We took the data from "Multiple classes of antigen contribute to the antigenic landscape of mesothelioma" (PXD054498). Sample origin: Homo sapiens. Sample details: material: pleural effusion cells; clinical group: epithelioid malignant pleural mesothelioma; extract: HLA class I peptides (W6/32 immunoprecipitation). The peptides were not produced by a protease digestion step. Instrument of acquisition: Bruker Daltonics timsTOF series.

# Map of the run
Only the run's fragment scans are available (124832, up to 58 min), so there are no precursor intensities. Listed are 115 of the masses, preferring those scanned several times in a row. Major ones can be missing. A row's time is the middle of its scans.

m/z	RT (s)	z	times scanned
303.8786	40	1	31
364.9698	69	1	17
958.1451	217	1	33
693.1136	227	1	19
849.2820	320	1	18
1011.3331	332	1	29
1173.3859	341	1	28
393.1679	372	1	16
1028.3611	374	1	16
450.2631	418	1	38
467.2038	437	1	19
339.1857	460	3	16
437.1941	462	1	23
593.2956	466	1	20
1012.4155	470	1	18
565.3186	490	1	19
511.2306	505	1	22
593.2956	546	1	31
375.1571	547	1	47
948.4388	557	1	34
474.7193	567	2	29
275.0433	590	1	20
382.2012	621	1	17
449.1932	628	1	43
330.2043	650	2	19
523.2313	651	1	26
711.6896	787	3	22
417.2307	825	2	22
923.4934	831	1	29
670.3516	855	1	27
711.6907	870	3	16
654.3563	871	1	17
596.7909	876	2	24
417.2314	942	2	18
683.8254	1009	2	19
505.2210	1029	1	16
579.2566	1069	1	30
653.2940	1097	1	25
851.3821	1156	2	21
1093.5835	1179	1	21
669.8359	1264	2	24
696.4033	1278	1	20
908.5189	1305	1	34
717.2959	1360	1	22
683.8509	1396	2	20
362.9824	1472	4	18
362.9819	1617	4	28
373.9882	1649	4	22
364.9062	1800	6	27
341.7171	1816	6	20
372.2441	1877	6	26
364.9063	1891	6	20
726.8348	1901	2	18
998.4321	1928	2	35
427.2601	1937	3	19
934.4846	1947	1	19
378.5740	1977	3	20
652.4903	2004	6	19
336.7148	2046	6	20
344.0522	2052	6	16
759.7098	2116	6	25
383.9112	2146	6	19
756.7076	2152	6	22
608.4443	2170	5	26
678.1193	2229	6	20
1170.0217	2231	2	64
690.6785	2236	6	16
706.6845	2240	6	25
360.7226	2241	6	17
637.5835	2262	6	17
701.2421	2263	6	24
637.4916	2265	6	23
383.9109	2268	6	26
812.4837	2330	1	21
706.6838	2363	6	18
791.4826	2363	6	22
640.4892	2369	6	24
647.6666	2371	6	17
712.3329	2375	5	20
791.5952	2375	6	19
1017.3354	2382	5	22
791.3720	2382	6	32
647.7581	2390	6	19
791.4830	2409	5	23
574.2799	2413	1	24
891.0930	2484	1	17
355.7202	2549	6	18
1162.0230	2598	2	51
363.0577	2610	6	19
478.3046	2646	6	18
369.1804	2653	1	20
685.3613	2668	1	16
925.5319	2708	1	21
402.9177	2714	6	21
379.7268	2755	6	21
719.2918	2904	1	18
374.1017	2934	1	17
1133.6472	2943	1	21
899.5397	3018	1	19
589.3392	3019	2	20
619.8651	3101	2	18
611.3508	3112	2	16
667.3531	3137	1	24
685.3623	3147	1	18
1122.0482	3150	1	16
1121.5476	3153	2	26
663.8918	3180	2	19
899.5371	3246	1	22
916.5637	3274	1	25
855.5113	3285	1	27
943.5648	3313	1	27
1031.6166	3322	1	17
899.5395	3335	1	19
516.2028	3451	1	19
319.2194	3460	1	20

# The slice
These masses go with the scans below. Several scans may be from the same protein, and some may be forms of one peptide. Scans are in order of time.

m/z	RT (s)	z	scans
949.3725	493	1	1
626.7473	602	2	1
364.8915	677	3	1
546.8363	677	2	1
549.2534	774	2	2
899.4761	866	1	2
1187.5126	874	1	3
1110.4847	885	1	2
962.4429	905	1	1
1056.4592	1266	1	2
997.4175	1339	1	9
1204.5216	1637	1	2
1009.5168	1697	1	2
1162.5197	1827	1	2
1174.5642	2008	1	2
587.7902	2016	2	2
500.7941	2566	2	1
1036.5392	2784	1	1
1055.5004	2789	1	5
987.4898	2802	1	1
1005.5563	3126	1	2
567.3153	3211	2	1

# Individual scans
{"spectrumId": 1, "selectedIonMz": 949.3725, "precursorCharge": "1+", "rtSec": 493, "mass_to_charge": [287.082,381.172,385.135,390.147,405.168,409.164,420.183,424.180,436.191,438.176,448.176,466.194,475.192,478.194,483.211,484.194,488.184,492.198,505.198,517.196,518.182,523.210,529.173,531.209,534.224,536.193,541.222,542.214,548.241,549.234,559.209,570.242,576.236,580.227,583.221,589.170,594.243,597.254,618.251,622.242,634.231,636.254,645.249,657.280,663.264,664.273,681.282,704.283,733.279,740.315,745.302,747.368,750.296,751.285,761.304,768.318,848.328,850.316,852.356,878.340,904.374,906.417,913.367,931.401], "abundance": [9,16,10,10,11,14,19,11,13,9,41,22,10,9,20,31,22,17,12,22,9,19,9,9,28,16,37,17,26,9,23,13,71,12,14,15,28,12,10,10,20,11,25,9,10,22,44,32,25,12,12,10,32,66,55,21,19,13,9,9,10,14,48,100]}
What it could be:
1. TSGYGQSSY - 0.90
Protein: RNA-binding protein FUS (FUS, P35637)
Ions assigned: y4 484.194 | y5 541.222 | y6 704.283 | y7 761.304 | y8 848.328 | b4 409.164 | b5 466.194 | b6 594.243 | b7 681.282 | b8 768.318 | y5-H2O 523.210 | b5-H2O 448.176 | b6-H2O 576.236 | b7-H2O 663.264 | b7-NH3 664.273 | b8-H2O 750.296 | b8-NH3 751.285 | a4 381.172 | a8 740.315 | prec-H2O 931.401

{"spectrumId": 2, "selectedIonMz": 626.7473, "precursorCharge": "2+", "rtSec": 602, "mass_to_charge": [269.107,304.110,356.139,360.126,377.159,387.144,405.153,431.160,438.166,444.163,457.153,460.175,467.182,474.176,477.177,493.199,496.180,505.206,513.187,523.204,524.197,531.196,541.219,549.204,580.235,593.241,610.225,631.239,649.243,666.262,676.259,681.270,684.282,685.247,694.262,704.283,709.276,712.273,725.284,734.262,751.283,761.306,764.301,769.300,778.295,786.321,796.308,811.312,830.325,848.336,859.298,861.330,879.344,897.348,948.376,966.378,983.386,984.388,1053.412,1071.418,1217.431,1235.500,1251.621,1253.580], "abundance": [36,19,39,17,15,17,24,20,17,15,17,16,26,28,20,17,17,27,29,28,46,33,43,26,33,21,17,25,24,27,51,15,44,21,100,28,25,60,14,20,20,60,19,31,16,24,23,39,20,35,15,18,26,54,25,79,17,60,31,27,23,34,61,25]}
Against scan 1, this peptide measures about 303.11 Da heavier. Shared peaks include scan 1's y5, y6, y7 and y8. Moved by the same mass: scan 1's b4 to 712.273 (b7 here), b5 to 769.300 (b8 here), b6 to 897.348 (b9 here), b7 to 984.388 (b10 here), b8 to 1071.418 (b11 here).
What it could be:
1. STDTSGYGQSSY - 0.99
Protein: RNA-binding protein FUS (FUS, P35637)
Ions assigned: y2 269.107 | y3 356.139 | y5 541.219 | y6 704.283 | y7 761.306 | y8 848.336 | b3 304.110 | b4 405.153 | b6 549.204 | b7 712.273 | b8 769.300 | b9 897.348 | b10 984.388 | b11 1071.418 | y4-NH3 467.182 | y5-H2O 523.204 | y5-NH3 524.197 | y8-H2O 830.325 | b4-H2O 387.144 | b5-H2O 474.176 | b6-H2O 531.196 | b7-H2O 694.262 | b8-H2O 751.283 | b9-H2O 879.344 | b10-H2O 966.378 | b11-H2O 1053.412 | a4 377.159 | a7 684.282

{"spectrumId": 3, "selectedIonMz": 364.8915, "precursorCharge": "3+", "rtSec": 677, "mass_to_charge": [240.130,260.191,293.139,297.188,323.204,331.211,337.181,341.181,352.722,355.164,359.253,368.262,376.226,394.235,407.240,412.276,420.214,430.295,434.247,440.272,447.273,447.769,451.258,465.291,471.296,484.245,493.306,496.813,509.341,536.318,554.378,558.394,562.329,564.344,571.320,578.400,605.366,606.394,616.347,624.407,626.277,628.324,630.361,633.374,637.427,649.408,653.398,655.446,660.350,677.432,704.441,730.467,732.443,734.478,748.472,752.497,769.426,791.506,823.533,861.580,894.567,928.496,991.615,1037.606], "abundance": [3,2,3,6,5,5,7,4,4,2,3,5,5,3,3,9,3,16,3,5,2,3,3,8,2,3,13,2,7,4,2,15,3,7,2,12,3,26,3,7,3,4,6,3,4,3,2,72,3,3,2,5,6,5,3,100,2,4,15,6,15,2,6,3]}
What it could be:
1. TPAAPPKAVLK - 0.99
Protein: Low affinity immunoglobulin gamma Fc region receptor II-b (FCGR2B, P31994) (or a close relative)
Ions assigned: y2 260.191 | y3 359.253 | y4 430.295 | y5 558.394 | y6 655.446 | y7 752.497 | y8 823.533 | y8^2+ 412.276 | y9 894.567 | y10 991.615 | y10^3+ 331.211 | b4 341.181 | b5-H2O 420.214 | int PAA 240.130 | int PKA 297.188 | int PPK 323.204 | int PAAP 337.181 | int APPK 394.235 | int PPKAV 493.306 | int PKAVL 509.341 | int PAAPPK 562.329 | int PPKAVL 606.394

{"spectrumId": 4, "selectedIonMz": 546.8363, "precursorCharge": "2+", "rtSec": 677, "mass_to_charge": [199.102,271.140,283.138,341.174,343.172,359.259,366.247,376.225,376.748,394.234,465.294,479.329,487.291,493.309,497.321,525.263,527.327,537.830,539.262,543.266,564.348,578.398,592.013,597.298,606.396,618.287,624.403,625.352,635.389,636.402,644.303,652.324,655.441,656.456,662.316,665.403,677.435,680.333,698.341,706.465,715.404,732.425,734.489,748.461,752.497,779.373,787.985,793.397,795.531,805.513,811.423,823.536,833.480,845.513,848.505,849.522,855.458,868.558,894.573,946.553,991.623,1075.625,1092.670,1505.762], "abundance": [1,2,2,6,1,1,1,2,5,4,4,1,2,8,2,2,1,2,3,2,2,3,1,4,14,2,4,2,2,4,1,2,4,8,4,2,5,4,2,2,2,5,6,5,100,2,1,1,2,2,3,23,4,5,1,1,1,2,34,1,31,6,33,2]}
Same neutral mass as scan 3, at another charge and at about the same time. Shared peaks include that scan's b4, y3, y6, y7, y8, y9 and y10.
What it could be:
1. TPAAPPKAVLK - 0.99
Protein: Low affinity immunoglobulin gamma Fc region receptor II-b (FCGR2B, P31994) (or a close relative)
Ions assigned: y3 359.259 | y6 655.441 | y7 752.497 | y7^2+ 376.748 | y8 823.536 | y9 894.573 | y10 991.623 | b2 199.102 | b4 341.174 | b9 833.480 | b10 946.553 | prec-H2O^2+ 537.830 | prec 1092.670 | int APPK 394.234 | int PPKAV 493.309 | int PPKAVL 606.396

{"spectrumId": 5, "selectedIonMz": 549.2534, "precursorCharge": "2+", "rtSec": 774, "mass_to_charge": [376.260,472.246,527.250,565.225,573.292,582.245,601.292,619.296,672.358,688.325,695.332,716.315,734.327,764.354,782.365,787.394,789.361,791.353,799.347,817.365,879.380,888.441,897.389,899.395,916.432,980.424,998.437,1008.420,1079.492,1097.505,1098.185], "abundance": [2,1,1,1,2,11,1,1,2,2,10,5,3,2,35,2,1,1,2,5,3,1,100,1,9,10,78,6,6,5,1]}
What it could be:
1. VTDSIRDEY - 0.99
Protein: Dynamin-1-like protein (DNM1L, O00429)
Ions assigned: y4 582.245 | y5 695.332 | y6 782.365 | y7 897.389 | y8 998.437 | b6 672.358 | b7 787.394 | b8 916.432 | y4-NH3 565.225 | y6-H2O 764.354 | y7-H2O 879.380 | y8-H2O 980.424 | a8 888.441 | prec 1097.505 | int DSIR 472.246

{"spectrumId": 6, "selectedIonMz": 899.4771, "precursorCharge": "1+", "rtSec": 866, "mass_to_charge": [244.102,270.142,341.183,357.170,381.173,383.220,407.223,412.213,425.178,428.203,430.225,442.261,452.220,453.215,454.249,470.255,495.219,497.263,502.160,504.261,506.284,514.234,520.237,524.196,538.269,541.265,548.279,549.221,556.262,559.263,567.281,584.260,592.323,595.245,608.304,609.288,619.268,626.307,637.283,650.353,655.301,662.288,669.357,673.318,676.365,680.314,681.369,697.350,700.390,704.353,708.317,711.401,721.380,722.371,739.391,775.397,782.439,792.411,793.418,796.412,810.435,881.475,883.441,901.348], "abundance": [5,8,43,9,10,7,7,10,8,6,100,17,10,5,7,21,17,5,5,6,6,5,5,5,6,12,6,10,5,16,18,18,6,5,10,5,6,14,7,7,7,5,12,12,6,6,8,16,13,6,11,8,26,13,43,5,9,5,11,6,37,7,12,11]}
What it could be:
1. IINEPTAAA - 0.99
Protein: Heat shock cognate 71 kDa protein (HSPA8, P11142) (or a close relative)
Ions assigned: y5 430.225 | y6 559.263 | y7 673.318 | b4 470.255 | b7 739.391 | b8 810.435 | y5-H2O 412.213 | y6-H2O 541.265 | y7-H2O 655.301 | b6-H2O 650.353 | b7-H2O 721.380 | b7-NH3 722.371 | b8-H2O 792.411 | b8-NH3 793.418 | a4 442.261 | a7 711.401 | a8 782.439 | prec-H2O 881.475 | int PTA 270.142 | int PTAA 341.183 | int INE 357.170

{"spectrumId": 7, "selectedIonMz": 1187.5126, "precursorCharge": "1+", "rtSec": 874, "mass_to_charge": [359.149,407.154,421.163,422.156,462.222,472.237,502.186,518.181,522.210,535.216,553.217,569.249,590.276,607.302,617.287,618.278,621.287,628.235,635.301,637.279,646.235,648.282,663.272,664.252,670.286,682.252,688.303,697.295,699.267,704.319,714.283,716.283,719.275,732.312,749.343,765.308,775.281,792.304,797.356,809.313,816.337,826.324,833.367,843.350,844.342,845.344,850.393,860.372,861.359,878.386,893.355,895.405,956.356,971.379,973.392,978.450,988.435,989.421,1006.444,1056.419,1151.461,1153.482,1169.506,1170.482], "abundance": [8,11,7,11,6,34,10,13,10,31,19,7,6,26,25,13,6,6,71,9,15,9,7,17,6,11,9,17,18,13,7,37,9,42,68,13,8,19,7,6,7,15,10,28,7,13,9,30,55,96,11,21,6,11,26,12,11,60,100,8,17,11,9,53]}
What it could be:
1. LTEQYNEQY - 0.99
Protein: RNA-binding protein 4 (RBM4, Q9BWF3)
Ions assigned: y4 553.217 | y5 716.283 | y6 844.342 | y7 973.392 | b4 472.237 | b5 635.301 | b6 749.343 | b7 878.386 | b8 1006.444 | y3-H2O 421.163 | y4-H2O 535.216 | y6-H2O 826.324 | y7-NH3 956.356 | y8-H2O 1056.419 | b5-H2O 617.287 | b5-NH3 618.278 | b6-NH3 732.312 | b7-H2O 860.372 | b7-NH3 861.359 | b8-H2O 988.435 | b8-NH3 989.421 | a5 607.302 | a7 850.393 | a8 978.450 | prec-H2O 1169.506 | prec-NH3 1170.482 | int TEQ 359.149 | int YNE 407.154 | int TEQY 522.210

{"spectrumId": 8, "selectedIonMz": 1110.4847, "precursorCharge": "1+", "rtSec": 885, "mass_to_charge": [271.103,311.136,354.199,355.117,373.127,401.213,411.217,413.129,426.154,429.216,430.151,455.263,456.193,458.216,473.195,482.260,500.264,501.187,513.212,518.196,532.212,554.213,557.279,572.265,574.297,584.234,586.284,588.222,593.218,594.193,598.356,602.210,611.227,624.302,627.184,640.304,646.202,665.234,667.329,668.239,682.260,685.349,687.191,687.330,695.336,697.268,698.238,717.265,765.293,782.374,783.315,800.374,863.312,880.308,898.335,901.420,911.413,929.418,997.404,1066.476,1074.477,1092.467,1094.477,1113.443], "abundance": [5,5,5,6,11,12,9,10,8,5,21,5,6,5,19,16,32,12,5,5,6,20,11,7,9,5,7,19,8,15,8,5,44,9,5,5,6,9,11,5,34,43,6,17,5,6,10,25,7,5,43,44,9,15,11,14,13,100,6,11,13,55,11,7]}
What it could be:
1. LVDTAGQDEY - 0.99
Protein: GTPase RhebL1 (RHEBL1, Q8TAI7) (or a close relative)
Ions assigned: y3 426.154 | y4 554.213 | y5 611.227 | y6 682.260 | y7 783.315 | y8 898.335 | y9 997.404 | b5 500.264 | b6 557.279 | b7 685.349 | b8 800.374 | b9 929.418 | y5-H2O 593.218 | y5-NH3 594.193 | y6-NH3 665.234 | y7-H2O 765.293 | y8-H2O 880.308 | b5-H2O 482.260 | b7-H2O 667.329 | b8-H2O 782.374 | b9-H2O 911.413 | a9 901.420 | prec-H2O 1092.467 | int QDE-H2O 355.117 | int QDE 373.127 | int GQDE 430.151

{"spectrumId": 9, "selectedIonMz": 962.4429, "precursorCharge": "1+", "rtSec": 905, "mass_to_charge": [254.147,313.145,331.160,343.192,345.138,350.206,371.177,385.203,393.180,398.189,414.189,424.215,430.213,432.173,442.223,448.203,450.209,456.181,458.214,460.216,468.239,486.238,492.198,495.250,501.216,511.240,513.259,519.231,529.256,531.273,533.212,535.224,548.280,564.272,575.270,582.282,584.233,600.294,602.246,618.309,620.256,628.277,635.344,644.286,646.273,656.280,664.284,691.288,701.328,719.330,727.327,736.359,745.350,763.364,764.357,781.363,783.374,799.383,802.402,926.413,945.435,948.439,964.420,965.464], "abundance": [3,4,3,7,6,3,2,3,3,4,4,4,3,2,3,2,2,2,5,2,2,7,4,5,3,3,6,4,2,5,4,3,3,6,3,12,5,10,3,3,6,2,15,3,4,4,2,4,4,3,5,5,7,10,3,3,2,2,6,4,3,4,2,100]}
What it could be:
1. VTAASTSYY - 0.99
Protein: RNA-binding protein 4 (RBM4, Q9BWF3)
Ions assigned: y2 345.138 | y3 432.173 | y4 533.212 | y5 620.256 | y6 691.288 | b4 343.192 | b5 430.213 | b6 531.273 | b7 618.309 | b8 781.363 | y5-H2O 602.246 | b6-H2O 513.259 | b7-H2O 600.294 | b8-H2O 763.364 | prec-NH3 945.435 | int TAAS 331.160 | b8-H2O iso1 764.357

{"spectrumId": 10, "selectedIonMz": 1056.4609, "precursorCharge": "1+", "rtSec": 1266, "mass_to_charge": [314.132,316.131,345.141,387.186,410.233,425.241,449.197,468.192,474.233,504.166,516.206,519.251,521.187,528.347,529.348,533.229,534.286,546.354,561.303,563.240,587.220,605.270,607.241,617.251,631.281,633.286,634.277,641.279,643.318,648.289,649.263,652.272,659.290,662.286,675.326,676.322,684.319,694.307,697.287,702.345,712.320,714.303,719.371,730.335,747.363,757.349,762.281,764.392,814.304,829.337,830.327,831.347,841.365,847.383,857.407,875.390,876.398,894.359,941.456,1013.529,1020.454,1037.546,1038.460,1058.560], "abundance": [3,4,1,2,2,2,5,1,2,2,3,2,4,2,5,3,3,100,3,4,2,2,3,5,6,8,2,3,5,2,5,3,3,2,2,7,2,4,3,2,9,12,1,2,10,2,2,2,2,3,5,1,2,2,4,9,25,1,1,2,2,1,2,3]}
What it could be:
1. NLDPNSAYY - 0.99
Protein: Pre-mRNA-splicing factor SLU7 (SLU7, O95391)
Ions assigned: y2 345.141 | y5 617.251 | y6 714.303 | y7 829.337 | b6 641.279 | b7 712.320 | b8 875.390 | b7-H2O 694.307 | a7 684.319 | a8 847.383

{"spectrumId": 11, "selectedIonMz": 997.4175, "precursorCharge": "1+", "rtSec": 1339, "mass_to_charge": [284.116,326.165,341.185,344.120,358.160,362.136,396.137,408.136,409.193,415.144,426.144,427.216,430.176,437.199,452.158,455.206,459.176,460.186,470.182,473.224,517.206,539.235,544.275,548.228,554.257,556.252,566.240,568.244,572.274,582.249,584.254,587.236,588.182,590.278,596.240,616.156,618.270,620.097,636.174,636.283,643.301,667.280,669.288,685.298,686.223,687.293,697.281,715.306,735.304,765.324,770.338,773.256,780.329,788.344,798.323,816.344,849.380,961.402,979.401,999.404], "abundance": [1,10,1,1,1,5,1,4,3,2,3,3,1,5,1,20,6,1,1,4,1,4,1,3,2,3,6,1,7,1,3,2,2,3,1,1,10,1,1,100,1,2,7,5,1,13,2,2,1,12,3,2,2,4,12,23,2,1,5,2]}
What it could be:
1. MTEPIDEY - 0.99
Protein: Heat shock protein HSP 90-beta (HSP90AB1, P08238) (or a close relative)
Ions assigned: y3 426.144 | y4 539.235 | y5 636.283 | y6 765.324 | b3 362.136 | b4 459.176 | b5 572.274 | b6 687.293 | b7 816.344 | y3-H2O 408.136 | y5-H2O 618.270 | b5-H2O 554.257 | b6-H2O 669.288 | b7-H2O 798.323 | a5 544.275 | a7 788.344 | prec-H2O 979.401 | int PID 326.165 | int IDE 358.160 | int EPID 455.206 | b4 iso1 460.186

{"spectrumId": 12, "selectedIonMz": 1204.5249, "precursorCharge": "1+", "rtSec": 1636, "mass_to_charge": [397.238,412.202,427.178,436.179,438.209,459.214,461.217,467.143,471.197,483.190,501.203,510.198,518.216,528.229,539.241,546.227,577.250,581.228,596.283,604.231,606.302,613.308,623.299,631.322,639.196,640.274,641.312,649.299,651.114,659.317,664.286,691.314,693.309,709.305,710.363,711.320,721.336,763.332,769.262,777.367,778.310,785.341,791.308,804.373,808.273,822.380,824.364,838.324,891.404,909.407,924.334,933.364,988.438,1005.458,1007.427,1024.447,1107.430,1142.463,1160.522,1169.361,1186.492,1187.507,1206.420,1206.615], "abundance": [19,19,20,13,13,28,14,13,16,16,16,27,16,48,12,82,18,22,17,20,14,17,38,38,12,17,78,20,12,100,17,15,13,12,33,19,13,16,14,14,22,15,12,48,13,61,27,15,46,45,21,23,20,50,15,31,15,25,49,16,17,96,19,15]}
What it could be:
1. TLDESIYSNY - 0.98
Protein: C-C chemokine receptor type 4 (CCR4, P51679)
Ions assigned: b5 546.227 | b6 659.317 | b7 822.380 | b8 909.407 | b5-H2O 528.229 | b6-H2O 641.312 | b7-H2O 804.373 | b8-H2O 891.404 | b9-H2O 1005.458 | a6 631.322 | prec-H2O 1186.492 | prec-NH3 1187.507

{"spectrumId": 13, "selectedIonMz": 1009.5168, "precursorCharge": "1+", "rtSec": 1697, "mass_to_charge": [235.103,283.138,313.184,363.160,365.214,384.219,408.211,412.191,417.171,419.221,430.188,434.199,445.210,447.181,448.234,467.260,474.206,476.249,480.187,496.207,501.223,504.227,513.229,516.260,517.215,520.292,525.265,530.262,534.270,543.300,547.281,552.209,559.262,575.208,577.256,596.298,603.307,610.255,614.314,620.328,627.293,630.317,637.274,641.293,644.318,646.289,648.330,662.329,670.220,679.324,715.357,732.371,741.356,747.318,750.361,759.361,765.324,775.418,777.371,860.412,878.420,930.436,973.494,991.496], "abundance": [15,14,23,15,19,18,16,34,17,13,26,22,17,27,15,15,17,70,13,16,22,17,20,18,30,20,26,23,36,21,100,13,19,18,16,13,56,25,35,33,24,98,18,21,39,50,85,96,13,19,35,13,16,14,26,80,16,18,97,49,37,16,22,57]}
What it could be:
1. YAIQATETL - 0.99
Protein: C-C chemokine receptor type 4 (CCR4, P51679)
Ions assigned: y5 534.270 | y6 662.329 | y7 775.418 | b2 235.103 | b4 476.249 | b5 547.281 | b6 648.330 | b7 777.371 | b8 878.420 | y5-H2O 516.260 | y6-H2O 644.318 | b5-NH3 530.262 | b6-H2O 630.317 | b7-H2O 759.361 | b8-H2O 860.412 | a6 620.328 | prec-H2O 991.496 | int AIQ 313.184 | int AIQA 384.219 | int QATE 430.188

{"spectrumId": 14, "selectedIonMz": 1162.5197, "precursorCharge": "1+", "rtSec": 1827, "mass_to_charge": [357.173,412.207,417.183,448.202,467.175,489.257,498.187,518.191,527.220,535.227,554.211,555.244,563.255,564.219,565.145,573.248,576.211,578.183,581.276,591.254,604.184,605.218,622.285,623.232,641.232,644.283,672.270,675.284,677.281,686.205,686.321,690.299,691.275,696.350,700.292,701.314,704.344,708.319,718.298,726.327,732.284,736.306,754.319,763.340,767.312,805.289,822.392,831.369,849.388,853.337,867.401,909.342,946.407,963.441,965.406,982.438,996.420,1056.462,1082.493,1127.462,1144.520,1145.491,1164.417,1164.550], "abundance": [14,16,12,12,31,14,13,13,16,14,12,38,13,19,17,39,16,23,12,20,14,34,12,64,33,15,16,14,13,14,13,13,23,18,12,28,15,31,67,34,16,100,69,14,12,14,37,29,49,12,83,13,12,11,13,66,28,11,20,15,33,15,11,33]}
What it could be:
1. YTDSSSILNY - 0.99
Protein: Bridge-like lipid transfer protein family member 3B (BLTP3B, A0JNW5)
Ions assigned: y6 696.350 | b4 467.175 | b5 554.211 | b6 641.232 | b7 754.319 | b8 867.401 | y9-NH3 982.438 | b6-H2O 623.232 | b7-H2O 736.306 | b8-H2O 849.388 | b9-H2O 963.441 | a7 726.327 | prec-H2O 1144.520 | prec-NH3 1145.491

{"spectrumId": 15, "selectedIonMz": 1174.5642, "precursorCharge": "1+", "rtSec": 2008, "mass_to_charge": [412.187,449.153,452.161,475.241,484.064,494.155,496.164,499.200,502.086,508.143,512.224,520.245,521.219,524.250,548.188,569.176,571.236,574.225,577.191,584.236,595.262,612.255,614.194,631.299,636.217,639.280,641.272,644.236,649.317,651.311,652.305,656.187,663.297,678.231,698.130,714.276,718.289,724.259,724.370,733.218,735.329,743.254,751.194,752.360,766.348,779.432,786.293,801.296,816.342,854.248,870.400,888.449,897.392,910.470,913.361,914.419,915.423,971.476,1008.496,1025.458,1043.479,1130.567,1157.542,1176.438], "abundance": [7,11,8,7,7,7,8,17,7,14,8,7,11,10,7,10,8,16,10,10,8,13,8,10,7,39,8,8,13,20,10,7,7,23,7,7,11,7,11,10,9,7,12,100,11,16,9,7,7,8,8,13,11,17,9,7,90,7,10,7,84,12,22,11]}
What it could be:
1. TYMKDLYQL - 0.99
Protein: Rho GTPase-activating protein 18 (ARHGAP18, Q8N392)
Ions assigned: y6 779.432 | y7 910.470 | b4 524.250 | b5 639.280 | b6 752.360 | b7 915.423 | b8 1043.479 | b6-NH3 735.329 | b8-H2O 1025.458 | a6 724.370 | prec-NH3 1157.542 | int DLYQ 520.245

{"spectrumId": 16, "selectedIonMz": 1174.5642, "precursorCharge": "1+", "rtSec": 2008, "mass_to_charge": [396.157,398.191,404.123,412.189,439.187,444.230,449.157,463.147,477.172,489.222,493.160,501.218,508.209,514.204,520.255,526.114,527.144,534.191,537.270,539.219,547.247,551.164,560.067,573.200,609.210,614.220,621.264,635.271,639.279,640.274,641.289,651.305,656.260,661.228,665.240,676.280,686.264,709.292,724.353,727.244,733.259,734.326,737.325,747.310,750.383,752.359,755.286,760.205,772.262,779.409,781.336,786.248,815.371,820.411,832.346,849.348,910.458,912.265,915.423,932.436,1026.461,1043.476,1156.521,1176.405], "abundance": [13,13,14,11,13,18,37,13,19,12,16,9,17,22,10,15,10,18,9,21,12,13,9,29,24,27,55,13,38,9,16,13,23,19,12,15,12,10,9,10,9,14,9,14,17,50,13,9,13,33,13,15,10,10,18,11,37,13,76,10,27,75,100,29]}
The same precursor as scan 15 and at about the same time. Shared peaks include that scan's b5, b6, b7, b8 and y7.
What it could be:
1. TYMKDLYQL - 0.99
Protein: Rho GTPase-activating protein 18 (ARHGAP18, Q8N392)
Ions assigned: y6 779.409 | y7 910.458 | b3 396.157 | b5 639.279 | b6 752.359 | b7 915.423 | b8 1043.476 | b5-H2O 621.264 | b8-NH3 1026.461 | b5 iso1 640.274

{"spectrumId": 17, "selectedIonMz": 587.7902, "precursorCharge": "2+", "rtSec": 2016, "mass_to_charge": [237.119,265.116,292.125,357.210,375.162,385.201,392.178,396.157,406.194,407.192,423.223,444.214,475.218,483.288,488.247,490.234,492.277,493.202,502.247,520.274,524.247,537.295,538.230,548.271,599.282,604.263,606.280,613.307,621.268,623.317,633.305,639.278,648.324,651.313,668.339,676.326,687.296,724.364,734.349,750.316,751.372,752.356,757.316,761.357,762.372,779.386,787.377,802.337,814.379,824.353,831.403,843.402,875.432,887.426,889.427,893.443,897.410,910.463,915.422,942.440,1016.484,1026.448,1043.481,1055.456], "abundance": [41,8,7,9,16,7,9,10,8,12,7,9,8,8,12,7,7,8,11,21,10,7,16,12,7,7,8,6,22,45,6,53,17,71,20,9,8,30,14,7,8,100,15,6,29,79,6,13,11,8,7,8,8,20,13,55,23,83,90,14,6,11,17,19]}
Same neutral mass as scan 15, in a different charge state and at about the same time. Recurring here: scan 15's b4, b5, b6, b7, b8 and y7.
What it could be:
1. TYMKDLYQL - 0.99
Protein: Rho GTPase-activating protein 18 (ARHGAP18, Q8N392)
Ions assigned: y3 423.223 | y7 910.463 | b2 265.116 | b3 396.157 | b4 524.247 | b5 639.278 | b6 752.356 | b7 915.422 | b8 1043.481 | y3-NH3 406.194 | y7-NH3 893.443 | b5-H2O 621.268 | b6-H2O 734.349 | b7-H2O 897.410 | b8-NH3 1026.448 | a2 237.119 | a6 724.364 | a7 887.426 | int YQ 292.125 | int KDL 357.210 | int MKD 375.162 | int DLY 392.178 | int MKDL 488.247 | int KDLY 520.274 | int YMKD 538.230

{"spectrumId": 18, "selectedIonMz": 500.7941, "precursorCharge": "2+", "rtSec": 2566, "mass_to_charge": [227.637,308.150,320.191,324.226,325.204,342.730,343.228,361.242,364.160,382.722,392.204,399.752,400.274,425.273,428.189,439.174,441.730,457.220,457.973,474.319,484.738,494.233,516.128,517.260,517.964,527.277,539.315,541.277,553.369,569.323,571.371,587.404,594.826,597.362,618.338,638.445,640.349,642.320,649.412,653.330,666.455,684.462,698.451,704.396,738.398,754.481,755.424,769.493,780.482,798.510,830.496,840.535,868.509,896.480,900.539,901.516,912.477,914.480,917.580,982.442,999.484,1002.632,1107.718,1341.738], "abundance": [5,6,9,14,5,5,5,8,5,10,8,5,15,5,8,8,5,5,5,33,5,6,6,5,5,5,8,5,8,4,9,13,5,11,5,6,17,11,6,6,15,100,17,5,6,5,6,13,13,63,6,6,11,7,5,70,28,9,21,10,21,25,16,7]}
What it could be:
1. VCNPIITKL - 0.99
Protein: Heat shock cognate 71 kDa protein (HSPA8, P11142)
Ions assigned: y3 361.242 | y4 474.319 | y5 587.404 | y6 684.462 | y6^2+ 342.730 | y7 798.510 | y7^2+ 399.752 | y8 901.516 | b5 527.277 | b6 640.349 | y3-H2O 343.228 | y6-H2O 666.455 | y7-H2O 780.482 | int PII 324.226 | int PIIT 425.273 | int CNPI 428.189 | int PIITK 553.369

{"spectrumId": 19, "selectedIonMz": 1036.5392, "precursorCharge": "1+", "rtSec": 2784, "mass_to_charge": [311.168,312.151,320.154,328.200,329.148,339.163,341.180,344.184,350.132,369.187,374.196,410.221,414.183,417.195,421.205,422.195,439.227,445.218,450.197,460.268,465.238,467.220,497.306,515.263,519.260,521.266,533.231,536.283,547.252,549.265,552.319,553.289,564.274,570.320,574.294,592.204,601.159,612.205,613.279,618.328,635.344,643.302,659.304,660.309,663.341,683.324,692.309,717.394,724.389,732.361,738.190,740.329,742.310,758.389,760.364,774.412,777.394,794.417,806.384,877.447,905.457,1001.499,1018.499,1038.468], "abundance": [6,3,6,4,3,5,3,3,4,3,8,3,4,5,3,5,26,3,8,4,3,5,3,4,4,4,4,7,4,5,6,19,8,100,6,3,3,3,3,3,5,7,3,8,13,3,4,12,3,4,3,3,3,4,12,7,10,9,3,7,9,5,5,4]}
What it could be:
1. VYGFPVNQL - 0.99
Protein: Exocyst complex component 6B (EXOC6B, Q9Y2D4)
Ions assigned: y3 374.196 | y5 570.320 | y6 717.394 | y7 774.412 | b3 320.154 | b4 467.220 | b5 564.274 | b6 663.341 | b7 777.394 | b8 905.457 | y5-NH3 553.289 | b7-NH3 760.364 | a4 439.227 | a5 536.283 | a6 635.344 | a8 877.447 | prec-H2O 1018.499 | int PVN 311.168

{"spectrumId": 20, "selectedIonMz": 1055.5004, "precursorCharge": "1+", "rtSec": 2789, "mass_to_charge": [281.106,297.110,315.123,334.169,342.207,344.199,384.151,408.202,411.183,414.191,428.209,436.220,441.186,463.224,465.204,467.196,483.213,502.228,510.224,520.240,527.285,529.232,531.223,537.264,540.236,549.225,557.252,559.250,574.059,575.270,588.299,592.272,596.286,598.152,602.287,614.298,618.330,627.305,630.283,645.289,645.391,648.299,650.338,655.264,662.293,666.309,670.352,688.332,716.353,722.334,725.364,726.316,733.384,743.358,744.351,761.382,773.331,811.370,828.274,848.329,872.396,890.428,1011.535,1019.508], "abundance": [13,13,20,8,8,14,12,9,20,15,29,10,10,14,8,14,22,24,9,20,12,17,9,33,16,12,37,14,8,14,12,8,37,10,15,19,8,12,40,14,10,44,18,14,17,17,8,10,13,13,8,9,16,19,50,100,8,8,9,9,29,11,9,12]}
What it could be:
1. FSVEGQLEF - 0.99
Protein: Heat shock protein HSP 90-beta (HSP90AB1, P08238) (or a close relative)
Ions assigned: y6 722.334 | b4 463.224 | b5 520.240 | b6 648.299 | b7 761.382 | b8 890.428 | b5-H2O 502.228 | b6-H2O 630.283 | b7-NH3 744.351 | a7 733.384 | int EGQL 428.209

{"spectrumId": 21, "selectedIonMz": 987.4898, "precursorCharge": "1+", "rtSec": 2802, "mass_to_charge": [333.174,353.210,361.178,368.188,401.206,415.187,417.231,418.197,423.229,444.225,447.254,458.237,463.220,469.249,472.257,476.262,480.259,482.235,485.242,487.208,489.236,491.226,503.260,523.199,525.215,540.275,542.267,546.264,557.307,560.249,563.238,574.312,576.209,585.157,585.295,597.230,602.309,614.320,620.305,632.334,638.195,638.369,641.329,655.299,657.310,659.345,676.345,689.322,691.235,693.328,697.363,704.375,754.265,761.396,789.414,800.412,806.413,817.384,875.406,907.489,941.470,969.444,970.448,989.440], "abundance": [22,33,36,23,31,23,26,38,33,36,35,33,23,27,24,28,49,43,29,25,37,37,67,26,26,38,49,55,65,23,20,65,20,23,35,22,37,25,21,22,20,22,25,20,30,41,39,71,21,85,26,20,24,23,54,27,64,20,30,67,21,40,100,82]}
What it could be:
1. IGQFGVGFY - 0.99
Protein: Heat shock protein HSP 90-beta (HSP90AB1, P08238) (or a close relative)
Ions assigned: y4 485.242 | y5 542.267 | y6 689.322 | y7 817.384 | b5 503.260 | b7 659.345 | b8 806.413 | b6-NH3 585.295 | b7-H2O 641.329 | prec-NH3 970.448

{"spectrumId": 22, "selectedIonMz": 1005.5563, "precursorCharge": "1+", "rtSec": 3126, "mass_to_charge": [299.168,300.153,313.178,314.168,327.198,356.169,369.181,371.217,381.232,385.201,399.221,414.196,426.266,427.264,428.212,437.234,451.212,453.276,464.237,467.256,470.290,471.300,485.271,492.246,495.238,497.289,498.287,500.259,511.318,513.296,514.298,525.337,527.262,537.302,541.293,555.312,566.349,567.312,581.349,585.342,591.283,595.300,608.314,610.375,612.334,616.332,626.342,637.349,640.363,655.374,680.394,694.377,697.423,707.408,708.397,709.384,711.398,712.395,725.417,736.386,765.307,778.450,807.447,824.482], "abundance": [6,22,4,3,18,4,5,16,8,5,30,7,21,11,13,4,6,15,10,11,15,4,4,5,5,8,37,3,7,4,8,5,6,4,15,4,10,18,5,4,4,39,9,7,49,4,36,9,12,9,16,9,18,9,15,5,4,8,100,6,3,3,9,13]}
What it could be:
1. NLVAIELAY - 0.90
Protein: Dynamin-1-like protein (DNM1L, O00429)
Ions assigned: y4 495.238 | y5 608.314 | b3 327.198 | b5 511.318 | b6 640.363 | b8 824.482 | b8-NH3 807.447
Looks chimeric with: ALDVVNLVY (1+), giving b3 300.153 | b4 399.221 | b5 498.287 | b6 612.334 | b7 725.417

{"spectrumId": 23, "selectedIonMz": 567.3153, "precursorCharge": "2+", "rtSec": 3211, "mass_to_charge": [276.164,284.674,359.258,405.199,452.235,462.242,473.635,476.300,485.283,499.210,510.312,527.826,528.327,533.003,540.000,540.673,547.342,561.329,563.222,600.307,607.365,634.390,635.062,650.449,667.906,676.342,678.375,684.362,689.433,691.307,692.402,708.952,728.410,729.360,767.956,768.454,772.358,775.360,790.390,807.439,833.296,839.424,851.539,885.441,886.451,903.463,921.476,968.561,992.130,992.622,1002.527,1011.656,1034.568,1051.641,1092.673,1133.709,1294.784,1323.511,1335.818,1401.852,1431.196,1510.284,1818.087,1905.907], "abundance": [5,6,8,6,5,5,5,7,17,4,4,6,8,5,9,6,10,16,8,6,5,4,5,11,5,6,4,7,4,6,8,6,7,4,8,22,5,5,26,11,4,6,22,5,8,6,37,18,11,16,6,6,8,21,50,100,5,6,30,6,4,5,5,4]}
What it could be:
1. VINDWFKVL - 0.99
Protein: Rho GTPase-activating protein 12 (ARHGAP12, Q8IWW6)
Ions assigned: y3 359.258 | y5 692.402 | y6 807.439 | y7 921.476 | y8 1034.568 | b6 775.360 | b7 903.463 | b7^2+ 452.235 | b8 1002.527 | y6-NH3 790.390 | b7-H2O 885.441 | b7-NH3 886.451

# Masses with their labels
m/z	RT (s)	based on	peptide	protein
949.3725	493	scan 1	TSGYGQSSY	FUS
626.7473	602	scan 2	STDTSGYGQSSY	FUS
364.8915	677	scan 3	TPAAPPKAVLK	FCGR2B (or a close relative)
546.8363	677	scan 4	TPAAPPKAVLK	FCGR2B (or a close relative)
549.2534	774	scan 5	VTDSIRDEY	DNM1L
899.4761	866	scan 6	IINEPTAAA	HSPA8 (or a close relative)
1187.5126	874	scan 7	LTEQYNEQY	RBM4
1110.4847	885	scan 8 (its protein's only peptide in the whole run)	LVDTAGQDEY	RHEBL1 (or a close relative) (rests on one peptide)
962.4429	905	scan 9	VTAASTSYY	RBM4
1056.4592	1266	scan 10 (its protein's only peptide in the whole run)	NLDPNSAYY	SLU7 (rests on one peptide)
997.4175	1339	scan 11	MTEPIDEY	HSP90AB1 (or a close relative)
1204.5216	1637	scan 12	TLDESIYSNY	CCR4
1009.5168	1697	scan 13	YAIQATETL	CCR4
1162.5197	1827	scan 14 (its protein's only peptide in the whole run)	YTDSSSILNY	BLTP3B (rests on one peptide)
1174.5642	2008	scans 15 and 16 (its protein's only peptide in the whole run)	TYMKDLYQL	ARHGAP18 (rests on one peptide)
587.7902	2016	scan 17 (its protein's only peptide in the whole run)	TYMKDLYQL	ARHGAP18 (rests on one peptide)
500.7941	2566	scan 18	VCNPIITKL	HSPA8
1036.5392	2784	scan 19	VYGFPVNQL	EXOC6B
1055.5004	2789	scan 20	FSVEGQLEF	HSP90AB1 (or a close relative)
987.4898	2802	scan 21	IGQFGVGFY	HSP90AB1 (or a close relative)
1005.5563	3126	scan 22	NLVAIELAY	DNM1L
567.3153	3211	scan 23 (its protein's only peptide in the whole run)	VINDWFKVL	ARHGAP12 (rests on one peptide)

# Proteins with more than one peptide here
- Scans 1 and 2: 2 peptides of RNA-binding protein FUS (FUS, P35637). These scans cover residues 44-55 of its 526 residues.
- Scans 5 and 22: 2 peptides of Dynamin-1-like protein (DNM1L, O00429). These scans cover residues 258-266 and 485-493 of its 736 residues.
- Scans 6 and 18: 2 peptides of Heat shock cognate 71 kDa protein (HSPA8, P11142). These scans cover residues 172-180 and 602-610 of its 646 residues. 1 of the peptides could also come from a close relative.
- Scans 7 and 9: 2 peptides of RNA-binding protein 4 (RBM4, Q9BWF3). These scans cover residues 186-194 and 296-304 of its 364 residues.
- Scans 11, 20 and 21: 3 peptides of Heat shock protein HSP 90-beta (HSP90AB1, P08238). These scans cover residues 126-134, 321-329 and 513-520 of its 724 residues. Each could also come from a close relative.
- Scans 12 and 13: 2 peptides of C-C chemokine receptor type 4 (CCR4, P51679). These scans cover residues 10-19 and 284-292 of its 360 residues.